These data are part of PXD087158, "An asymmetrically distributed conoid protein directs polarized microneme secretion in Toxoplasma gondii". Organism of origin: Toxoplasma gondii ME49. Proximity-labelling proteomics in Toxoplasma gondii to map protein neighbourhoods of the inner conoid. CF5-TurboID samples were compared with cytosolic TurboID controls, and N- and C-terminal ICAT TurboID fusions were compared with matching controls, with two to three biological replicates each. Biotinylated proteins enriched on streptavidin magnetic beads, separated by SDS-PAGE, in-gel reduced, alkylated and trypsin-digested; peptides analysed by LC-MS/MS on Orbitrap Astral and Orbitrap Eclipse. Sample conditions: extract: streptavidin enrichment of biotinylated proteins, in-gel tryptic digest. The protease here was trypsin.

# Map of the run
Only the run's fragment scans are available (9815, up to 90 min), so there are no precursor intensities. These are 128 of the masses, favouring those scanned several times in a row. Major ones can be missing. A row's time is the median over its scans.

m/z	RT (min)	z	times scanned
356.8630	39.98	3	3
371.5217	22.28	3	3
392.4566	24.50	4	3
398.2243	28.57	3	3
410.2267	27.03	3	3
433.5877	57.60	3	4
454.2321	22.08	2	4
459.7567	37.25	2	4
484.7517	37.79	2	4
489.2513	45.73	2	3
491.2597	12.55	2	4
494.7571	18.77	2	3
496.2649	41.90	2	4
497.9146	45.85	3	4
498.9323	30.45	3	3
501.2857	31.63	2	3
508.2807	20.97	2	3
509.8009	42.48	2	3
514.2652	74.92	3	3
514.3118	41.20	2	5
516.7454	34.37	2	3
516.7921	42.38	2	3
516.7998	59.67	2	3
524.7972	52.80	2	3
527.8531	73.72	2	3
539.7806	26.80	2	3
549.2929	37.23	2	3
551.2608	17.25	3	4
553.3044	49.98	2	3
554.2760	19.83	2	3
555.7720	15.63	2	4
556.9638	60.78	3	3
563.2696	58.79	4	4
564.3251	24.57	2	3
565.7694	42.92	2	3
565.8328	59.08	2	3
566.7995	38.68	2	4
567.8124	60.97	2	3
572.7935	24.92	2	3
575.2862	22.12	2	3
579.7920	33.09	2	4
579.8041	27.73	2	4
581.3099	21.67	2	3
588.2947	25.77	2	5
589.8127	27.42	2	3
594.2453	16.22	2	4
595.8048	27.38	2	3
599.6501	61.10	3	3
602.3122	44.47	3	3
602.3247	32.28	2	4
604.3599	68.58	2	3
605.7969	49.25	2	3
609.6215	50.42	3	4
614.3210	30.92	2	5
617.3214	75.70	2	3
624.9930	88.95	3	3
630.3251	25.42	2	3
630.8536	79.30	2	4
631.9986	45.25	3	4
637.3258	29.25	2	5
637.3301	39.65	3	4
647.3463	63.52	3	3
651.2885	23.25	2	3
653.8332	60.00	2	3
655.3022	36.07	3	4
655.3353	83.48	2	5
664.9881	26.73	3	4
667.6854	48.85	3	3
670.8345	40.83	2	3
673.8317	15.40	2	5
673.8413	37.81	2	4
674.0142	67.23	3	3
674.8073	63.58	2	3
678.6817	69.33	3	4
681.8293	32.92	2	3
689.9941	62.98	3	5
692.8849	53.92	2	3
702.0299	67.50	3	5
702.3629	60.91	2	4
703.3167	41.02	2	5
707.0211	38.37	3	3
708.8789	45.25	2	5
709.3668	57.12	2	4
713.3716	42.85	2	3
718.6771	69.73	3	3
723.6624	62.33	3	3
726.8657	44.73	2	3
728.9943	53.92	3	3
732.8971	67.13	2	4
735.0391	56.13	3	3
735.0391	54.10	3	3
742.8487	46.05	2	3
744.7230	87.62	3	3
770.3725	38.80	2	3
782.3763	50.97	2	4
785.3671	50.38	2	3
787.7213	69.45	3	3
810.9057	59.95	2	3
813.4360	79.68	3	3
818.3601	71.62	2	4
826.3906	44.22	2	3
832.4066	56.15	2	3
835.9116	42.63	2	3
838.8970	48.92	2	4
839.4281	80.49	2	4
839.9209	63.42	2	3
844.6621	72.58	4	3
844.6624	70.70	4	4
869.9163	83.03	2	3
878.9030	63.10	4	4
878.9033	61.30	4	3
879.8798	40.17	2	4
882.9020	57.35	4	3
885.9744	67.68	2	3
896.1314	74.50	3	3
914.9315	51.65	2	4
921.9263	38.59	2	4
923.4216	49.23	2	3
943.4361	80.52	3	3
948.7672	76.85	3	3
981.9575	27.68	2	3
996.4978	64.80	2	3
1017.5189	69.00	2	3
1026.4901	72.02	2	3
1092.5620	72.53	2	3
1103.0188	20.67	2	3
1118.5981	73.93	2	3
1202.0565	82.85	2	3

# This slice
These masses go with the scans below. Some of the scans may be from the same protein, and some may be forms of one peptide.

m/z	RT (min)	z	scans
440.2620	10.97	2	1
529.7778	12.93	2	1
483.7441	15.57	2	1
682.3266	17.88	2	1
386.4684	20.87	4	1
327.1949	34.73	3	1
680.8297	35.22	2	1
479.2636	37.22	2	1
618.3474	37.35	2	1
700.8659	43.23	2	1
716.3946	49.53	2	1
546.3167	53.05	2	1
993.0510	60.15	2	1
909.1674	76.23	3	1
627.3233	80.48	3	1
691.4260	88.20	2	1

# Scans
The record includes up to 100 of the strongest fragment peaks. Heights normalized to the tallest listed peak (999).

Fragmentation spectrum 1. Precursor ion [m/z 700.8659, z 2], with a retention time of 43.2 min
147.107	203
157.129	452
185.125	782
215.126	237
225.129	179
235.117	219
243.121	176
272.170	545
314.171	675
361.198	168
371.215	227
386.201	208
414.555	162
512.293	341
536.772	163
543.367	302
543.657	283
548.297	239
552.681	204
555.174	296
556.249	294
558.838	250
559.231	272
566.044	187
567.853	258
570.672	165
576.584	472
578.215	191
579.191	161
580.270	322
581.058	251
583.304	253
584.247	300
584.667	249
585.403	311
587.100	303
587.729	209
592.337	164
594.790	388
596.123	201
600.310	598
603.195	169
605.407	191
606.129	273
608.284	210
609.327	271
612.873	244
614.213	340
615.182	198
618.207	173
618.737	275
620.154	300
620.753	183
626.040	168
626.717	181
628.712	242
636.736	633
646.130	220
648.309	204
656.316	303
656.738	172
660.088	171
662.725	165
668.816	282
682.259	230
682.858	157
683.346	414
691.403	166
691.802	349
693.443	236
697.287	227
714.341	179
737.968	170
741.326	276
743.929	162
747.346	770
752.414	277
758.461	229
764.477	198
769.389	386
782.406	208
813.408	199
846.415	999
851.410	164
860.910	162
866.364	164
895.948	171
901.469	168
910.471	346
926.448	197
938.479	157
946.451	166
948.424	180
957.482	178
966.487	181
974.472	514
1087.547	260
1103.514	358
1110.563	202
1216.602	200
Plausible peptides:
- ALELQVM(ox)GGDVPR, probability 0.99
Ions assigned: 846.42: y8, 185.13: b2, 747.35: y7, 314.17: b3, 600.31: y6, 272.17: y2, 974.47: y9, 683.35: y7-CH4SO, 910.47: y9-CH4SO, 1087.55: y10, 1216.60: y11, 966.49: b10-CH4SO

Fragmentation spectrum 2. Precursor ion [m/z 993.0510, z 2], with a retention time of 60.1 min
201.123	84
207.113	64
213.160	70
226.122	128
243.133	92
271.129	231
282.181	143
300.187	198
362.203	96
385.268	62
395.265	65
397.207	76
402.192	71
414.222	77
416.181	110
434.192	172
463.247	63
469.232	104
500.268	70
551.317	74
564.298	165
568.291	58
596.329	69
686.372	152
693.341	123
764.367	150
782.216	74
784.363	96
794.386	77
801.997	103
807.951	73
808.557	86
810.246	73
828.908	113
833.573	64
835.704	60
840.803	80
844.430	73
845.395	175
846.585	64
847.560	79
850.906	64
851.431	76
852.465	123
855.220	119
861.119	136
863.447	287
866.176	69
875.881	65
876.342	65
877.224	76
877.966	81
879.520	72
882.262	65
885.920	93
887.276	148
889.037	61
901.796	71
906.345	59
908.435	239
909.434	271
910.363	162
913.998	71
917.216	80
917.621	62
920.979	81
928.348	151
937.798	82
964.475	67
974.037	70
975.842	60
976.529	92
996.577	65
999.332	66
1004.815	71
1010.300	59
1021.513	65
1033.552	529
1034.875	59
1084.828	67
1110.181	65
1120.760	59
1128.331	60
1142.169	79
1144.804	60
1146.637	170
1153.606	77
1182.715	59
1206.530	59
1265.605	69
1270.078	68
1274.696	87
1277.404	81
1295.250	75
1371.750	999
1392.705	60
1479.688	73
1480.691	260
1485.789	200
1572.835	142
Plausible peptides:
- LVSLSNPQLGIVAETTSQK, probability 0.99
Ions assigned: 1371.75: y13, 1033.55: y10, 863.45: y8, 1485.79: y14, 1146.64: y11, 564.30: y5, 686.37: y13(2+), 282.18: b3-H2O, 1572.84: y15, 693.34: y6, 362.20: y3, 976.53: y9, 1274.70: y12, 877.97: y17-H2O(2+), 213.16: b2, 395.27: b4-H2O, 463.25: y4

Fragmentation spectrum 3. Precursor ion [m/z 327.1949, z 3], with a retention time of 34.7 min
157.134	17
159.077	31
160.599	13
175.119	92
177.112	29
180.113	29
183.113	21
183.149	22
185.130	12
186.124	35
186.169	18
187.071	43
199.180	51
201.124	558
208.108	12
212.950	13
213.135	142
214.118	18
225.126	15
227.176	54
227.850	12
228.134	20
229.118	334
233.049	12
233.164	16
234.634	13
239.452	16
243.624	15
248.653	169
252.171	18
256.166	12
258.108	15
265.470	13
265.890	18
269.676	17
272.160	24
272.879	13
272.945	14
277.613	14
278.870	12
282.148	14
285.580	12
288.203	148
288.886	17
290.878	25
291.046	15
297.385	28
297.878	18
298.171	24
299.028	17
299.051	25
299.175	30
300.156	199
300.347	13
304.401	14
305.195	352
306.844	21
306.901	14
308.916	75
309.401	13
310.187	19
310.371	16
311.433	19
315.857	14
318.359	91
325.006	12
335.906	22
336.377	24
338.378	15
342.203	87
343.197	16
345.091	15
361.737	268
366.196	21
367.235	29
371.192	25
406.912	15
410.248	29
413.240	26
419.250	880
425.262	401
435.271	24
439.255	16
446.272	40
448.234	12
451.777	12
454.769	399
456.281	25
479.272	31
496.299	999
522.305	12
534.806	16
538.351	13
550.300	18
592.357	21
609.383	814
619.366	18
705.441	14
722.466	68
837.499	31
Plausible peptides:
- AADLLAHLR, probability 0.99
Ions assigned: 496.30: y4, 419.25: y7(2+), 609.38: y5, 201.12: int DL-CO, 425.26: y3, 454.77: y8(2+), 305.20: y5(2+), 229.12: int DL, 361.74: y6(2+), 300.16: int ADL, 248.65: y4(2+), 288.20: y2, 213.14: y3(2+), 175.12: y1, 342.20: int DLL, 722.47: y6, 227.18: int LL, 199.18: int LL-CO, 187.07: int AD, 159.08: int AD-CO, 479.27: y4-NH3, 837.50: y7, 410.25: y7-H2O(2+), 413.24: int ADLL, 371.19: b4, 435.27: int LLAH, 592.36: y5-NH3, 157.13: int LA-CO, 343.20: a4, 258.11: b3, 705.44: y6-NH3, 185.13: int LA

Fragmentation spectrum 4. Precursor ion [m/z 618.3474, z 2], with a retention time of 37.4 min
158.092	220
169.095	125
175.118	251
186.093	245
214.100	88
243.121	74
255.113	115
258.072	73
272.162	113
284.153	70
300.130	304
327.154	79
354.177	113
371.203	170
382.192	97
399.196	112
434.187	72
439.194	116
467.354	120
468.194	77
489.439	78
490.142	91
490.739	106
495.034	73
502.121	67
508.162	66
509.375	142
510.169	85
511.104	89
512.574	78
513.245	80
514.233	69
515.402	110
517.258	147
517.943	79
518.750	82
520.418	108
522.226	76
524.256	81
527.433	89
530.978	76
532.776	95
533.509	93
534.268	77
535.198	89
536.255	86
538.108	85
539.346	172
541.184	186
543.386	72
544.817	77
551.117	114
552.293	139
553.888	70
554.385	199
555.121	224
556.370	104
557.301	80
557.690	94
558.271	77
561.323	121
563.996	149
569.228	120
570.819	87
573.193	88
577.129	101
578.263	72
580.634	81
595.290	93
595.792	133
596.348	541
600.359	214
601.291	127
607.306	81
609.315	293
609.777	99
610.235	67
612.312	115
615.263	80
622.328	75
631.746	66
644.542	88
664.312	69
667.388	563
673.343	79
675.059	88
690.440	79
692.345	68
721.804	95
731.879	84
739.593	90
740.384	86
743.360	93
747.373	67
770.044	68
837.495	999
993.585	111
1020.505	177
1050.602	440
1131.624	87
Plausible peptides:
- NAGGVGLAGPGPLR, probability 0.99
Ions assigned: 837.50: y9, 667.39: y7, 596.35: y6, 1050.60: y12, 300.13: b4, 175.12: y1, 158.09: a2, 371.20: a5, 561.32: y13(2+), 439.19: b6-NH3, 399.20: b5, 993.59: y11, 622.33: b8-H2O

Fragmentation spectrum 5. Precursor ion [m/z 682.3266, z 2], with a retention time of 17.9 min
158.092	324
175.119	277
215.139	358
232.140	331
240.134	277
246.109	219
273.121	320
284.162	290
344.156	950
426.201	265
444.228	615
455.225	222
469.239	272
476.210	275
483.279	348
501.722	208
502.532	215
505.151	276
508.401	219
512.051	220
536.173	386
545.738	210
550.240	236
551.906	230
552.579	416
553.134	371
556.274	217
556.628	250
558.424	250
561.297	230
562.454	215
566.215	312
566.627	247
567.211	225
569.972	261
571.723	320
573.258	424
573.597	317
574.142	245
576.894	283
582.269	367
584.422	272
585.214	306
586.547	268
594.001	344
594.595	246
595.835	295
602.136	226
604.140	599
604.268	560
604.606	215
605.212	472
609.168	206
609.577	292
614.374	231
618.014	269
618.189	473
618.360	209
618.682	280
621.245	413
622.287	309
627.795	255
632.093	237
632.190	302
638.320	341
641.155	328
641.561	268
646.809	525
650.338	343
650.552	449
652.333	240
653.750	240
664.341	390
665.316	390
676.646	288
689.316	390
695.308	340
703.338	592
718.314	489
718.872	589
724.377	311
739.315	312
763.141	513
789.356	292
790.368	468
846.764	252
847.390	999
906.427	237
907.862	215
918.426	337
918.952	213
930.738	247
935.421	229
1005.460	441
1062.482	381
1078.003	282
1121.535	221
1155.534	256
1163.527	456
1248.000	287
Plausible peptides:
- LSTGSAGSVGAEDGR, probability 0.99
Ions assigned: 847.39: y9, 703.34: y7, 604.27: y6, 790.37: y8, 1163.53: y13, 1005.46: y11, 573.26: y13-H2O(2+), 1062.48: y12, 582.27: y13(2+), 918.43: y10, 232.14: y2, 158.09: y1-NH3, 273.12: int GSAG, 284.16: b3-H2O, 175.12: y1, 476.21: y4, 246.11: int STG, 556.27: b7-H2O

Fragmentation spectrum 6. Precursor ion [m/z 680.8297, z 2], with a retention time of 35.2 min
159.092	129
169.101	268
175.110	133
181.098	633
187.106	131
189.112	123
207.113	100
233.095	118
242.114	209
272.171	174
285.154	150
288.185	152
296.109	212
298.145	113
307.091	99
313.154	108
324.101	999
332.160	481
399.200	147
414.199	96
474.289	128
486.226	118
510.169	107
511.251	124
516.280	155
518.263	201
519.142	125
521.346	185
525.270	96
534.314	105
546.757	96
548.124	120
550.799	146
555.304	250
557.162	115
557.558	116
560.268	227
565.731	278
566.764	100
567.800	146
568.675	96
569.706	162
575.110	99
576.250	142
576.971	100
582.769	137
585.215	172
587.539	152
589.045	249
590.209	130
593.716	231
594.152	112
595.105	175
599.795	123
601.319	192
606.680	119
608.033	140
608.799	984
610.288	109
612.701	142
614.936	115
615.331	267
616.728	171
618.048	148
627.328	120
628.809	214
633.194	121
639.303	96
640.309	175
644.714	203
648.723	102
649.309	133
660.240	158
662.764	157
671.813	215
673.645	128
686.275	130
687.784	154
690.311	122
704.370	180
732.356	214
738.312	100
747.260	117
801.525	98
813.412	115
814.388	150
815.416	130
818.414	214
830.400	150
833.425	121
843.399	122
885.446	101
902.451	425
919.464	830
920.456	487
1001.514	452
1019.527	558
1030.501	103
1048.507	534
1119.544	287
Plausible peptides:
- SGPAETNTELWR, probability 0.99
Ions assigned: 608.80: y10(2+), 919.46: y7, 1048.51: y8, 902.45: y7-NH3, 1119.54: y9, 560.27: y9(2+), 671.81: parent-H2O(2+), 818.41: y6, 628.81: y11-NH3(2+), 242.11: b3, 704.37: y5, 285.15: a4, 159.09: imm. W, 474.29: y3, 599.80: y10-H2O(2+), 313.15: b4, 1030.50: y8-H2O

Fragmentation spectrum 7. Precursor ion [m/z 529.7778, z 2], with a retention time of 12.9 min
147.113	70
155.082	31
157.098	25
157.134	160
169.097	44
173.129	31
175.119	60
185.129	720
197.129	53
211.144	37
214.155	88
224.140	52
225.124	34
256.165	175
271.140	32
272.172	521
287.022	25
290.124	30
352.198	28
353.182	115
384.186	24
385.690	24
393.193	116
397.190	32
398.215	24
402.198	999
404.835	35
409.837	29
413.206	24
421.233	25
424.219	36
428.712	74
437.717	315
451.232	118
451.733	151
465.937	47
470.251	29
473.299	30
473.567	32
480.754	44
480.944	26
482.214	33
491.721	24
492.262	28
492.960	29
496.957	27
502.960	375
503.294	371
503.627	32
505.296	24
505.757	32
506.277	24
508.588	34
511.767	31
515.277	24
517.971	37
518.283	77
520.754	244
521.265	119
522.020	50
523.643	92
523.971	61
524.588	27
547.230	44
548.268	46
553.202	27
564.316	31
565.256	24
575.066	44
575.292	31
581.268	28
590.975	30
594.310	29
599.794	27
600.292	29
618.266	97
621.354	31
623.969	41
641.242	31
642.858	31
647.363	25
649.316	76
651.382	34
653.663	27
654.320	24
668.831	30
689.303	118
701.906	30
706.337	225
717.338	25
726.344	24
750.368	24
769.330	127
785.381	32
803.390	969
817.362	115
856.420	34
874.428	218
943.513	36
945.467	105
Plausible peptides:
- LAAPGTGNTEK, probability 0.99
Ions assigned: 402.20: y8(2+), 803.39: y8, 185.13: b2, 437.72: y9(2+), 706.34: y7, 874.43: y9, 256.17: b3, 157.13: a2, 521.27: parent-NH3(2+), 393.19: y8-H2O(2+), 945.47: y10, 649.32: y6, 428.71: y9-H2O(2+), 147.11: y1, 548.27: y5, 169.10: int AP, 856.42: y9-H2O, 785.38: y8-H2O, 155.08: int PG

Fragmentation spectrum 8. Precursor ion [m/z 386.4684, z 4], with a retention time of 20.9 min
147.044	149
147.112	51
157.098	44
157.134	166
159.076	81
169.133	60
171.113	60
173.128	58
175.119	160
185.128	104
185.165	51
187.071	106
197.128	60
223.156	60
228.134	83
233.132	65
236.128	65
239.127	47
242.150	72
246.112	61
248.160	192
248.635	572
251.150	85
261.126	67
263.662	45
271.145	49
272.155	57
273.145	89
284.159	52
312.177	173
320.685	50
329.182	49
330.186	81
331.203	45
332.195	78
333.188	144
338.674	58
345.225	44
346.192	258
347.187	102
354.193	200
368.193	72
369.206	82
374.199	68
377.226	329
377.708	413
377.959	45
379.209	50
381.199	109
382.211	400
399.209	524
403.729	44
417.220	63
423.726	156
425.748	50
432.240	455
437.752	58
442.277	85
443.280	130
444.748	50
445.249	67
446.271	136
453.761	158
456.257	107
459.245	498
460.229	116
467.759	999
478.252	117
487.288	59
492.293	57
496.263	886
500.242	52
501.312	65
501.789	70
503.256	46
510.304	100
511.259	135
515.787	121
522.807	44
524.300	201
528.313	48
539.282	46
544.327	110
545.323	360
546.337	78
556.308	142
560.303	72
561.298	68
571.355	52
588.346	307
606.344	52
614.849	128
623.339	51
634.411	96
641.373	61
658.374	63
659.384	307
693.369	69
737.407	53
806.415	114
Plausible peptides:
- KGEAGLHLGALPSHR, probability 0.99
Ions assigned: 467.76: b10(2+), 496.26: y4, 248.64: y4(2+), 399.21: y3, 459.25: b10-NH3(2+), 432.24: b9(2+), 382.21: parent-NH3(4+), 524.30: b11(2+), 312.18: y2, 157.13: int AL-CO, 175.12: y1, 423.73: b9-NH3(2+), 556.31: b6, 614.85: y12(2+), 515.79: b11-NH3(2+), 478.25: y4-H2O, 381.20: y3-H2O, 187.07: int GE, 185.13: int AL, 347.19: b7(2+), 251.15: int LH, 369.21: y7(2+), 159.08: int GE-CO, 368.19: b4-H2O, 242.15: int AGL, 693.37: b7, 171.11: int GL, 223.16: int LH-CO, 338.67: b7-NH3(2+), 737.41: y7, 379.21: int AGLH, 425.75: y8(2+), 528.31: a6, 539.28: b6-NH3, 403.73: b8(2+)

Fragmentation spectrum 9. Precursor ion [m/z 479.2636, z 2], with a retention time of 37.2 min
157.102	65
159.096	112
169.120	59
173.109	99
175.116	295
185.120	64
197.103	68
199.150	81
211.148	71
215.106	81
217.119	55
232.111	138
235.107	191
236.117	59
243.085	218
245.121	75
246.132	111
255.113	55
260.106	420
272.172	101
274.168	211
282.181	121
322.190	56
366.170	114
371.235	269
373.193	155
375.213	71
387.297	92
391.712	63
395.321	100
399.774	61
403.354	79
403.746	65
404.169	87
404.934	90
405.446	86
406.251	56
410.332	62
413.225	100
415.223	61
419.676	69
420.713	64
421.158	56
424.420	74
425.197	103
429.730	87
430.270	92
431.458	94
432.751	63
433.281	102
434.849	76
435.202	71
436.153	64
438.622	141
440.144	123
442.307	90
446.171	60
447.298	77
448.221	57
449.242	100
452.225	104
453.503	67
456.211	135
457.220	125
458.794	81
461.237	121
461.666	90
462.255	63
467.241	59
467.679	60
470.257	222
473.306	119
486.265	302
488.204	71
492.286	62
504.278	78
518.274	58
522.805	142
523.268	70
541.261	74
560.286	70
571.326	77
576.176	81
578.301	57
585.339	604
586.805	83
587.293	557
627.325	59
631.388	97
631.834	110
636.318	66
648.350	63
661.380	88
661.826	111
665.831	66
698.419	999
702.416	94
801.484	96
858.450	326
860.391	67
Plausible peptides:
- VC(cam)LVDVPR, probability 0.99
Ions assigned: 698.42: y6, 585.34: y5, 587.29: b5, 260.11: b2, 858.45: y7, 486.27: y4, 175.12: y1, 371.24: y3, 470.26: parent-H2O(2+), 373.19: b3, 232.11: a2, 272.17: y2, 429.73: y7(2+)

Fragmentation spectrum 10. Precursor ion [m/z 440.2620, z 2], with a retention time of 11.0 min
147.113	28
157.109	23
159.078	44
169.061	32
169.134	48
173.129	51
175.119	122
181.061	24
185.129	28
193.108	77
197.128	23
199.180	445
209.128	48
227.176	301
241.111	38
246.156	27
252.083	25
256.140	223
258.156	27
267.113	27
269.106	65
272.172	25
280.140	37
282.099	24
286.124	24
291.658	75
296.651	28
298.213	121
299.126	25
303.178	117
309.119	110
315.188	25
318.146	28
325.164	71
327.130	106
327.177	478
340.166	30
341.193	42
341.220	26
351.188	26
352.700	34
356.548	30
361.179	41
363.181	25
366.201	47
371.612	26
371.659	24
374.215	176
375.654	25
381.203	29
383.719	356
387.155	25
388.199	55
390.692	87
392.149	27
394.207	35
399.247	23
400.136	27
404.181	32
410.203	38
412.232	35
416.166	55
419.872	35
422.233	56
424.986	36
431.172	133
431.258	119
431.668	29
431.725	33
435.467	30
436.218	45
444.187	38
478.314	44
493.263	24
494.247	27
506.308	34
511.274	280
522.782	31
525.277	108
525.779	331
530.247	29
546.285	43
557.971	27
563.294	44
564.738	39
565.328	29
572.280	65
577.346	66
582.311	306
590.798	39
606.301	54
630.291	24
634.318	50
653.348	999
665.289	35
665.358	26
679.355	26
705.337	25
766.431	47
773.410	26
Plausible peptides:
- LLAAHAGAR, probability 0.99
Ions assigned: 653.35: y7, 327.18: y7(2+), 199.18: a2, 383.72: y8(2+), 582.31: y6, 227.18: b2, 511.27: y5, 256.14: y5(2+), 374.22: y4, 175.12: y1, 298.21: b3, 431.26: parent-H2O(2+), 303.18: y3, 291.66: y6(2+), 577.35: b6, 766.43: y8, 478.31: a5, 280.14: int AAH, 506.31: b5, 185.13: int LA, 494.25: y5-NH3, 246.16: y2, 157.11: y1-H2O

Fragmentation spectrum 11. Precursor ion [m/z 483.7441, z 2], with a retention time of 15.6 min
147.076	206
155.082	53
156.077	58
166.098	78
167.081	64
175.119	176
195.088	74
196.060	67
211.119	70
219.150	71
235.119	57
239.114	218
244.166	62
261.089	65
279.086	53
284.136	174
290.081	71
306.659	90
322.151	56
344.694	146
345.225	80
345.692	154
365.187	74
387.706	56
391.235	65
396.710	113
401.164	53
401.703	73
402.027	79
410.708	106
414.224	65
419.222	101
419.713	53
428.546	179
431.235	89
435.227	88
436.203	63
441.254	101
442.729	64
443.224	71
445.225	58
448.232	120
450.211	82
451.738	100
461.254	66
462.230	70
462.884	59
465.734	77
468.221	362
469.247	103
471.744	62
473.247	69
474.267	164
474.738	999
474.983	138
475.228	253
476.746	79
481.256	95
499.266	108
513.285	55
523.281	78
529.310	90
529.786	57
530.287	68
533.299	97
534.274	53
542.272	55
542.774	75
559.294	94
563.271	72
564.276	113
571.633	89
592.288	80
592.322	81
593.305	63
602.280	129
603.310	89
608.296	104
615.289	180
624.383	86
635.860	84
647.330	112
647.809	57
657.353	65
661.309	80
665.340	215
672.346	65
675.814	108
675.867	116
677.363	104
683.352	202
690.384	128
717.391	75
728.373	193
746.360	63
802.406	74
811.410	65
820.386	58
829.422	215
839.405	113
Plausible peptides:
- HTLFPSHQ, probability 0.99
Ions assigned: 474.74: parent-H2O(2+), 468.22: y4, 475.23: parent-NH3(2+), 239.11: b2, 665.34: b6-H2O, 829.42: y7, 147.08: y1, 683.35: b6, 728.37: y6, 615.29: y5, 284.14: y2, 499.27: b4, 410.71: b7(2+), 481.26: b4-H2O, 450.21: y4-H2O, 802.41: b7-H2O, 401.70: b7-H2O(2+), 211.12: a2, 811.41: y7-H2O, 322.15: int PSH

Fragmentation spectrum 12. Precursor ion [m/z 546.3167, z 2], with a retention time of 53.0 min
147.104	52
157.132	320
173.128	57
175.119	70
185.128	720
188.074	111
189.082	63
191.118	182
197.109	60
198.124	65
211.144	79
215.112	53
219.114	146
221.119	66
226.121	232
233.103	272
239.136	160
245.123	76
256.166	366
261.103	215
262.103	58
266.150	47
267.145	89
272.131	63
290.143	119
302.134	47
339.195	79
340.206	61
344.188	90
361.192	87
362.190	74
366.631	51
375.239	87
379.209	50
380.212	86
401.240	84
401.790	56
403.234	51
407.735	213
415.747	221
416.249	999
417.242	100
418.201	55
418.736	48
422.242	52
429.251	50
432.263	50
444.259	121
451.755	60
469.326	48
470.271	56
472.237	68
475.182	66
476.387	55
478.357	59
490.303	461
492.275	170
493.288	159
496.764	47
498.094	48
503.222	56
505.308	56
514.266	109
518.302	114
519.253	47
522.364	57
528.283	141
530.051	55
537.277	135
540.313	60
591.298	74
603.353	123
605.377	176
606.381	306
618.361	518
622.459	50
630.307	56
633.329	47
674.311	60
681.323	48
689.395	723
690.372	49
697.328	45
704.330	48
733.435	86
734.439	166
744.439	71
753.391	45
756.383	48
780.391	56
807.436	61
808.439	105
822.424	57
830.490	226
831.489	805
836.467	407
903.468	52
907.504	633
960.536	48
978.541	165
Plausible peptides:
- LAAFAGAPFVK, probability 0.99
Ions assigned: 689.40: y7, 185.13: b2, 907.50: y9, 618.36: y6, 490.30: y4, 836.47: y8, 256.17: b3, 157.13: a2, 978.54: y10, 375.24: y3-H2O, 403.23: b4, 418.74: y8(2+)

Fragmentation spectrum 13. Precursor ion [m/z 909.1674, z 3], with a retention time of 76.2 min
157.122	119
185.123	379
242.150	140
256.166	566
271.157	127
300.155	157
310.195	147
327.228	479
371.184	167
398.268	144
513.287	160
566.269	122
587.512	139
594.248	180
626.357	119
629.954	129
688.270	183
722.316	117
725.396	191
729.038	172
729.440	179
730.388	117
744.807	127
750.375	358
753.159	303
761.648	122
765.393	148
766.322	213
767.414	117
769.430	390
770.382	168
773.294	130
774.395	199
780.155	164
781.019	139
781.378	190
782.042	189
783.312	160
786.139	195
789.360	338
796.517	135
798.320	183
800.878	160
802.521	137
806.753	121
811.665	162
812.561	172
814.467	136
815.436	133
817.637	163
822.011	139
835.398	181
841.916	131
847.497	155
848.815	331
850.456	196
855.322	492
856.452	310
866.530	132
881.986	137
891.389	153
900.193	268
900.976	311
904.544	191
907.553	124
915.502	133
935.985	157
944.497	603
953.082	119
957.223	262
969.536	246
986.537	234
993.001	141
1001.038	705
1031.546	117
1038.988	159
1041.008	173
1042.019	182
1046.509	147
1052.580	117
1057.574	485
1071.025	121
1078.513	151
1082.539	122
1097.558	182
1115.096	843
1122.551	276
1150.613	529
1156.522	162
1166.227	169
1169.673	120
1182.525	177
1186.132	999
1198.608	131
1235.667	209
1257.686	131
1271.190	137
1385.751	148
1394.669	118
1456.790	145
Plausible peptides:
- LAAVAADLISTTAAAQASLAADKLQGQR, probability 0.99
Ions assigned: 1186.13: y24(2+), 1115.10: y22(2+), 1001.04: y20(2+), 944.50: y19(2+), 256.17: b3, 1150.61: y23(2+), 1057.57: y21(2+), 900.98: y18(2+), 986.54: y9, 1235.67: y25(2+), 850.46: y17(2+), 729.44: y6, 300.16: int ADL, 935.99: y19-NH3(2+), 1385.75: y13, 1456.79: y14, 242.15: int AAV, 1271.19: y26(2+), 915.50: y8, 1257.69: y12

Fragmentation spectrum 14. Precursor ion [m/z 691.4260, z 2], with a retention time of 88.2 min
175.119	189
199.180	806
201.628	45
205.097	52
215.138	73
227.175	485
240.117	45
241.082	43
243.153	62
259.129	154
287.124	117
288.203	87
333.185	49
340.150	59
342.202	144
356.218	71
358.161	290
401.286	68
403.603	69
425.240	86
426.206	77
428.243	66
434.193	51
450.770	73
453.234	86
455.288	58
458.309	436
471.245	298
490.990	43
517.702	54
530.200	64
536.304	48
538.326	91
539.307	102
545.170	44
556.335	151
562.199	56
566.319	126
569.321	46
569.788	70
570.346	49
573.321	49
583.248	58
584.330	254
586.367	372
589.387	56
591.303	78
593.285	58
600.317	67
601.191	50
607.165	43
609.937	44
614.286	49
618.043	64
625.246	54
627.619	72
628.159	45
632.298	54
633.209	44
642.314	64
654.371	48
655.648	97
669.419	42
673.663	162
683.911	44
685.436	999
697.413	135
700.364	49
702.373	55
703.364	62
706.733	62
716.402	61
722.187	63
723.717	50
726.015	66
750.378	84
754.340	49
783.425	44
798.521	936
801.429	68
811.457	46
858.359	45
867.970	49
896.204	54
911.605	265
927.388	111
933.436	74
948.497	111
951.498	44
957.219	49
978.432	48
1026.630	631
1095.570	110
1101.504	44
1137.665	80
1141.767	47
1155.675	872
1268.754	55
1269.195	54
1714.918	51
Plausible peptides:
- LLEDLIVQGLLR, probability 0.99
Ions assigned: 685.44: y6, 798.52: y7, 1155.68: y10, 199.18: a2, 1026.63: y9, 227.18: b2, 458.31: y4, 586.37: y5, 471.25: b4, 358.16: int LED, 911.61: y8, 584.33: b5, 175.12: y1, 556.34: a5, 342.20: int DLI, 697.41: b6, 566.32: b5-H2O, 288.20: y2, 453.23: b4-H2O, 1137.67: y10-H2O, 356.22: b3, 401.29: y3, 340.15: int LED-H2O, 1268.75: y11, 669.42: a6

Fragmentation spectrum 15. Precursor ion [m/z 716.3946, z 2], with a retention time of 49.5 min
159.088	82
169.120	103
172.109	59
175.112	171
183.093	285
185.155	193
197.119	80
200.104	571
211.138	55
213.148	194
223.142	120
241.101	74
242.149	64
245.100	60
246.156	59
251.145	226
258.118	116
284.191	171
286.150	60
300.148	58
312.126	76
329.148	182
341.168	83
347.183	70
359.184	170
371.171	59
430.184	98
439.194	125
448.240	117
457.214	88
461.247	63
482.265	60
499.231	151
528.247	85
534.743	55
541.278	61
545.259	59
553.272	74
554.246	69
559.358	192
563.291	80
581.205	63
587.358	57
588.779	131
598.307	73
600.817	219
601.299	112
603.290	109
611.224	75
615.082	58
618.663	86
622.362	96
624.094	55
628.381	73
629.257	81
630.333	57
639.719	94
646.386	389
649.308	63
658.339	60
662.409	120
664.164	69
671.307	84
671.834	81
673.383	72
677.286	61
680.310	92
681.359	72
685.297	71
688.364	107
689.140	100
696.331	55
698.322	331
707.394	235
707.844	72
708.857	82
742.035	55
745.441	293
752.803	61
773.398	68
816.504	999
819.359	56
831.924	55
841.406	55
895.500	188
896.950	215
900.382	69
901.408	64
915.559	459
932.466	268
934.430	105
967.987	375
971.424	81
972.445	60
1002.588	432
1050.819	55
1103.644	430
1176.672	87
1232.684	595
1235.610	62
Plausible peptides:
- AQETSVAVSSLLAR, probability 0.99
Ions assigned: 816.50: y8, 1232.68: y12, 200.10: b2, 915.56: y9, 1002.59: y10, 1103.64: y11, 646.39: y6, 707.39: parent-H2O(2+), 559.36: y5, 329.15: b3, 628.38: y6-H2O, 172.11: a2, 246.16: y2

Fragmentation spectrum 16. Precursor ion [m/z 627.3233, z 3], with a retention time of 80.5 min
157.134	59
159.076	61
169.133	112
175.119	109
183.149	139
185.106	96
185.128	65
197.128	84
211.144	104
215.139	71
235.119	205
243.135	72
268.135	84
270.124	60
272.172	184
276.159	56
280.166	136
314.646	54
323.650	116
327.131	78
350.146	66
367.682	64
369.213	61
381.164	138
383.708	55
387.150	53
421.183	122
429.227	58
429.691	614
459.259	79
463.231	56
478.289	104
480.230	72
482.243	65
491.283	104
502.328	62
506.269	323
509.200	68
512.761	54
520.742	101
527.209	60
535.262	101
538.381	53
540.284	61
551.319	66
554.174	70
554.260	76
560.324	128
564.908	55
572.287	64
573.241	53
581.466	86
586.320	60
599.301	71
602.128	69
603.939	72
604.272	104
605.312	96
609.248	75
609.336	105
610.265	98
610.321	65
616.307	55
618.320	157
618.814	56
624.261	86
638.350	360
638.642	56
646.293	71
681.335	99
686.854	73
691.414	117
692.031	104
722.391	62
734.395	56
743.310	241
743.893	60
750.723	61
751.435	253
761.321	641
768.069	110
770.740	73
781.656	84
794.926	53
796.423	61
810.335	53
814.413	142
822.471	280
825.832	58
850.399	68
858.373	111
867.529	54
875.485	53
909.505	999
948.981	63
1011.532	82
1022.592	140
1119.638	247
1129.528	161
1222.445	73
Plausible peptides:
- HPEGPQDPLSALFSSLGK, probability 0.99
Ions assigned: 909.51: y9, 761.32: b7, 429.69: b8(2+), 638.35: y6, 506.27: y15(3+), 822.47: y8, 751.44: y7, 1119.64: y11, 743.31: b7-H2O, 235.12: b2, 1129.53: b11, 814.41: y16-H2O(2+), 1022.59: y10, 183.15: int PL-CO, 381.16: b7(2+), 560.32: y11(2+), 421.18: b4, 323.65: b6(2+), 858.37: b8, 491.28: y5, 211.14: int PL, 520.74: b10-H2O(2+), 624.26: int PEGPQD, 646.29: b6, 551.32: y11-H2O(2+), 185.13: int AL, 159.08: int SA, 369.21: int PLSA, 157.13: int AL-CO, 314.65: b6-H2O(2+)

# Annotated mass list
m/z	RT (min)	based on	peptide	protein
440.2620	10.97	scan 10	LLAAHAGAR	WD domain, G-beta repeat-containing protein (S8G9M5)
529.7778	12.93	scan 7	LAAPGTGNTEK	WD domain, G-beta repeat-containing protein (S8G9M5)
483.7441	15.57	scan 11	HTLFPSHQ	Vacuolar atp synthase subunit e, putative (S8EVC9)
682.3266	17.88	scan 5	LSTGSAGSVGAEDGR	AP2VIII2
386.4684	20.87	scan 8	KGEAGLHLGALPSHR	AP2VIII2
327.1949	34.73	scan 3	AADLLAHLR	WD domain, G-beta repeat-containing protein (S8G9M5)
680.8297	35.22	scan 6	SGPAETNTELWR	WD domain, G-beta repeat-containing protein (S8G9M5)
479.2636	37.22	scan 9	VC(cam)LVDVPR	WD domain, G-beta repeat-containing protein (S8G9M5)
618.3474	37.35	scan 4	NAGGVGLAGPGPLR	AP2VIII2
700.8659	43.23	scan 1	ALELQVM(ox)GGDVPR	AP2VIII2
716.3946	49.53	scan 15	AQETSVAVSSLLAR	WD domain, G-beta repeat-containing protein (S8G9M5)
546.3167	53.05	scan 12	LAAFAGAPFVK	ATP-dependent hsl protease ATP-binding subunit hslU, putative (A0A125YG24)
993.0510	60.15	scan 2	LVSLSNPQLGIVAETTSQK	WD domain, G-beta repeat-containing protein (S8G9M5)
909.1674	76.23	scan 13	LAAVAADLISTTAAAQASLAADKLQGQR	AP2VIII2
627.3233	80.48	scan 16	HPEGPQDPLSALFSSLGK	ATP-dependent hsl protease ATP-binding subunit hslU, putative (A0A125YG24)
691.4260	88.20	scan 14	LLEDLIVQGLLR	Vacuolar atp synthase subunit e, putative (S8EVC9)

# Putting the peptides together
- Scans 1, 4, 5, 8 and 13: 5 peptides of AP2 domain transcription factor AP2VIII-2 (AP2VIII2, S8GJZ9). These scans cover residues 710-722, 945-959, 1818-1832, 1879-1906 and 2434-2447 of its 2503 residues.
- Scans 2, 3, 6, 7, 9, 10 and 15: 7 peptides of WD domain, G-beta repeat-containing protein (TGME49_248290, S8G9M5). These scans cover residues 301-308, 936-946, 1002-1022, 1052-1060, 1069-1082 and 1136-1154 of its 3345 residues.
- Scans 11 and 14: 2 peptides of Vacuolar atp synthase subunit e, putative (TGME49_305290, S8EVC9). These scans cover residues 224-235 and 338-345 of its 345 residues.
- Scans 12 and 16: 2 peptides of ATP-dependent hsl protease ATP-binding subunit hslU, putative (TGME49_210730, A0A125YG24). These scans cover residues 245-255 and 347-364 of its 672 residues.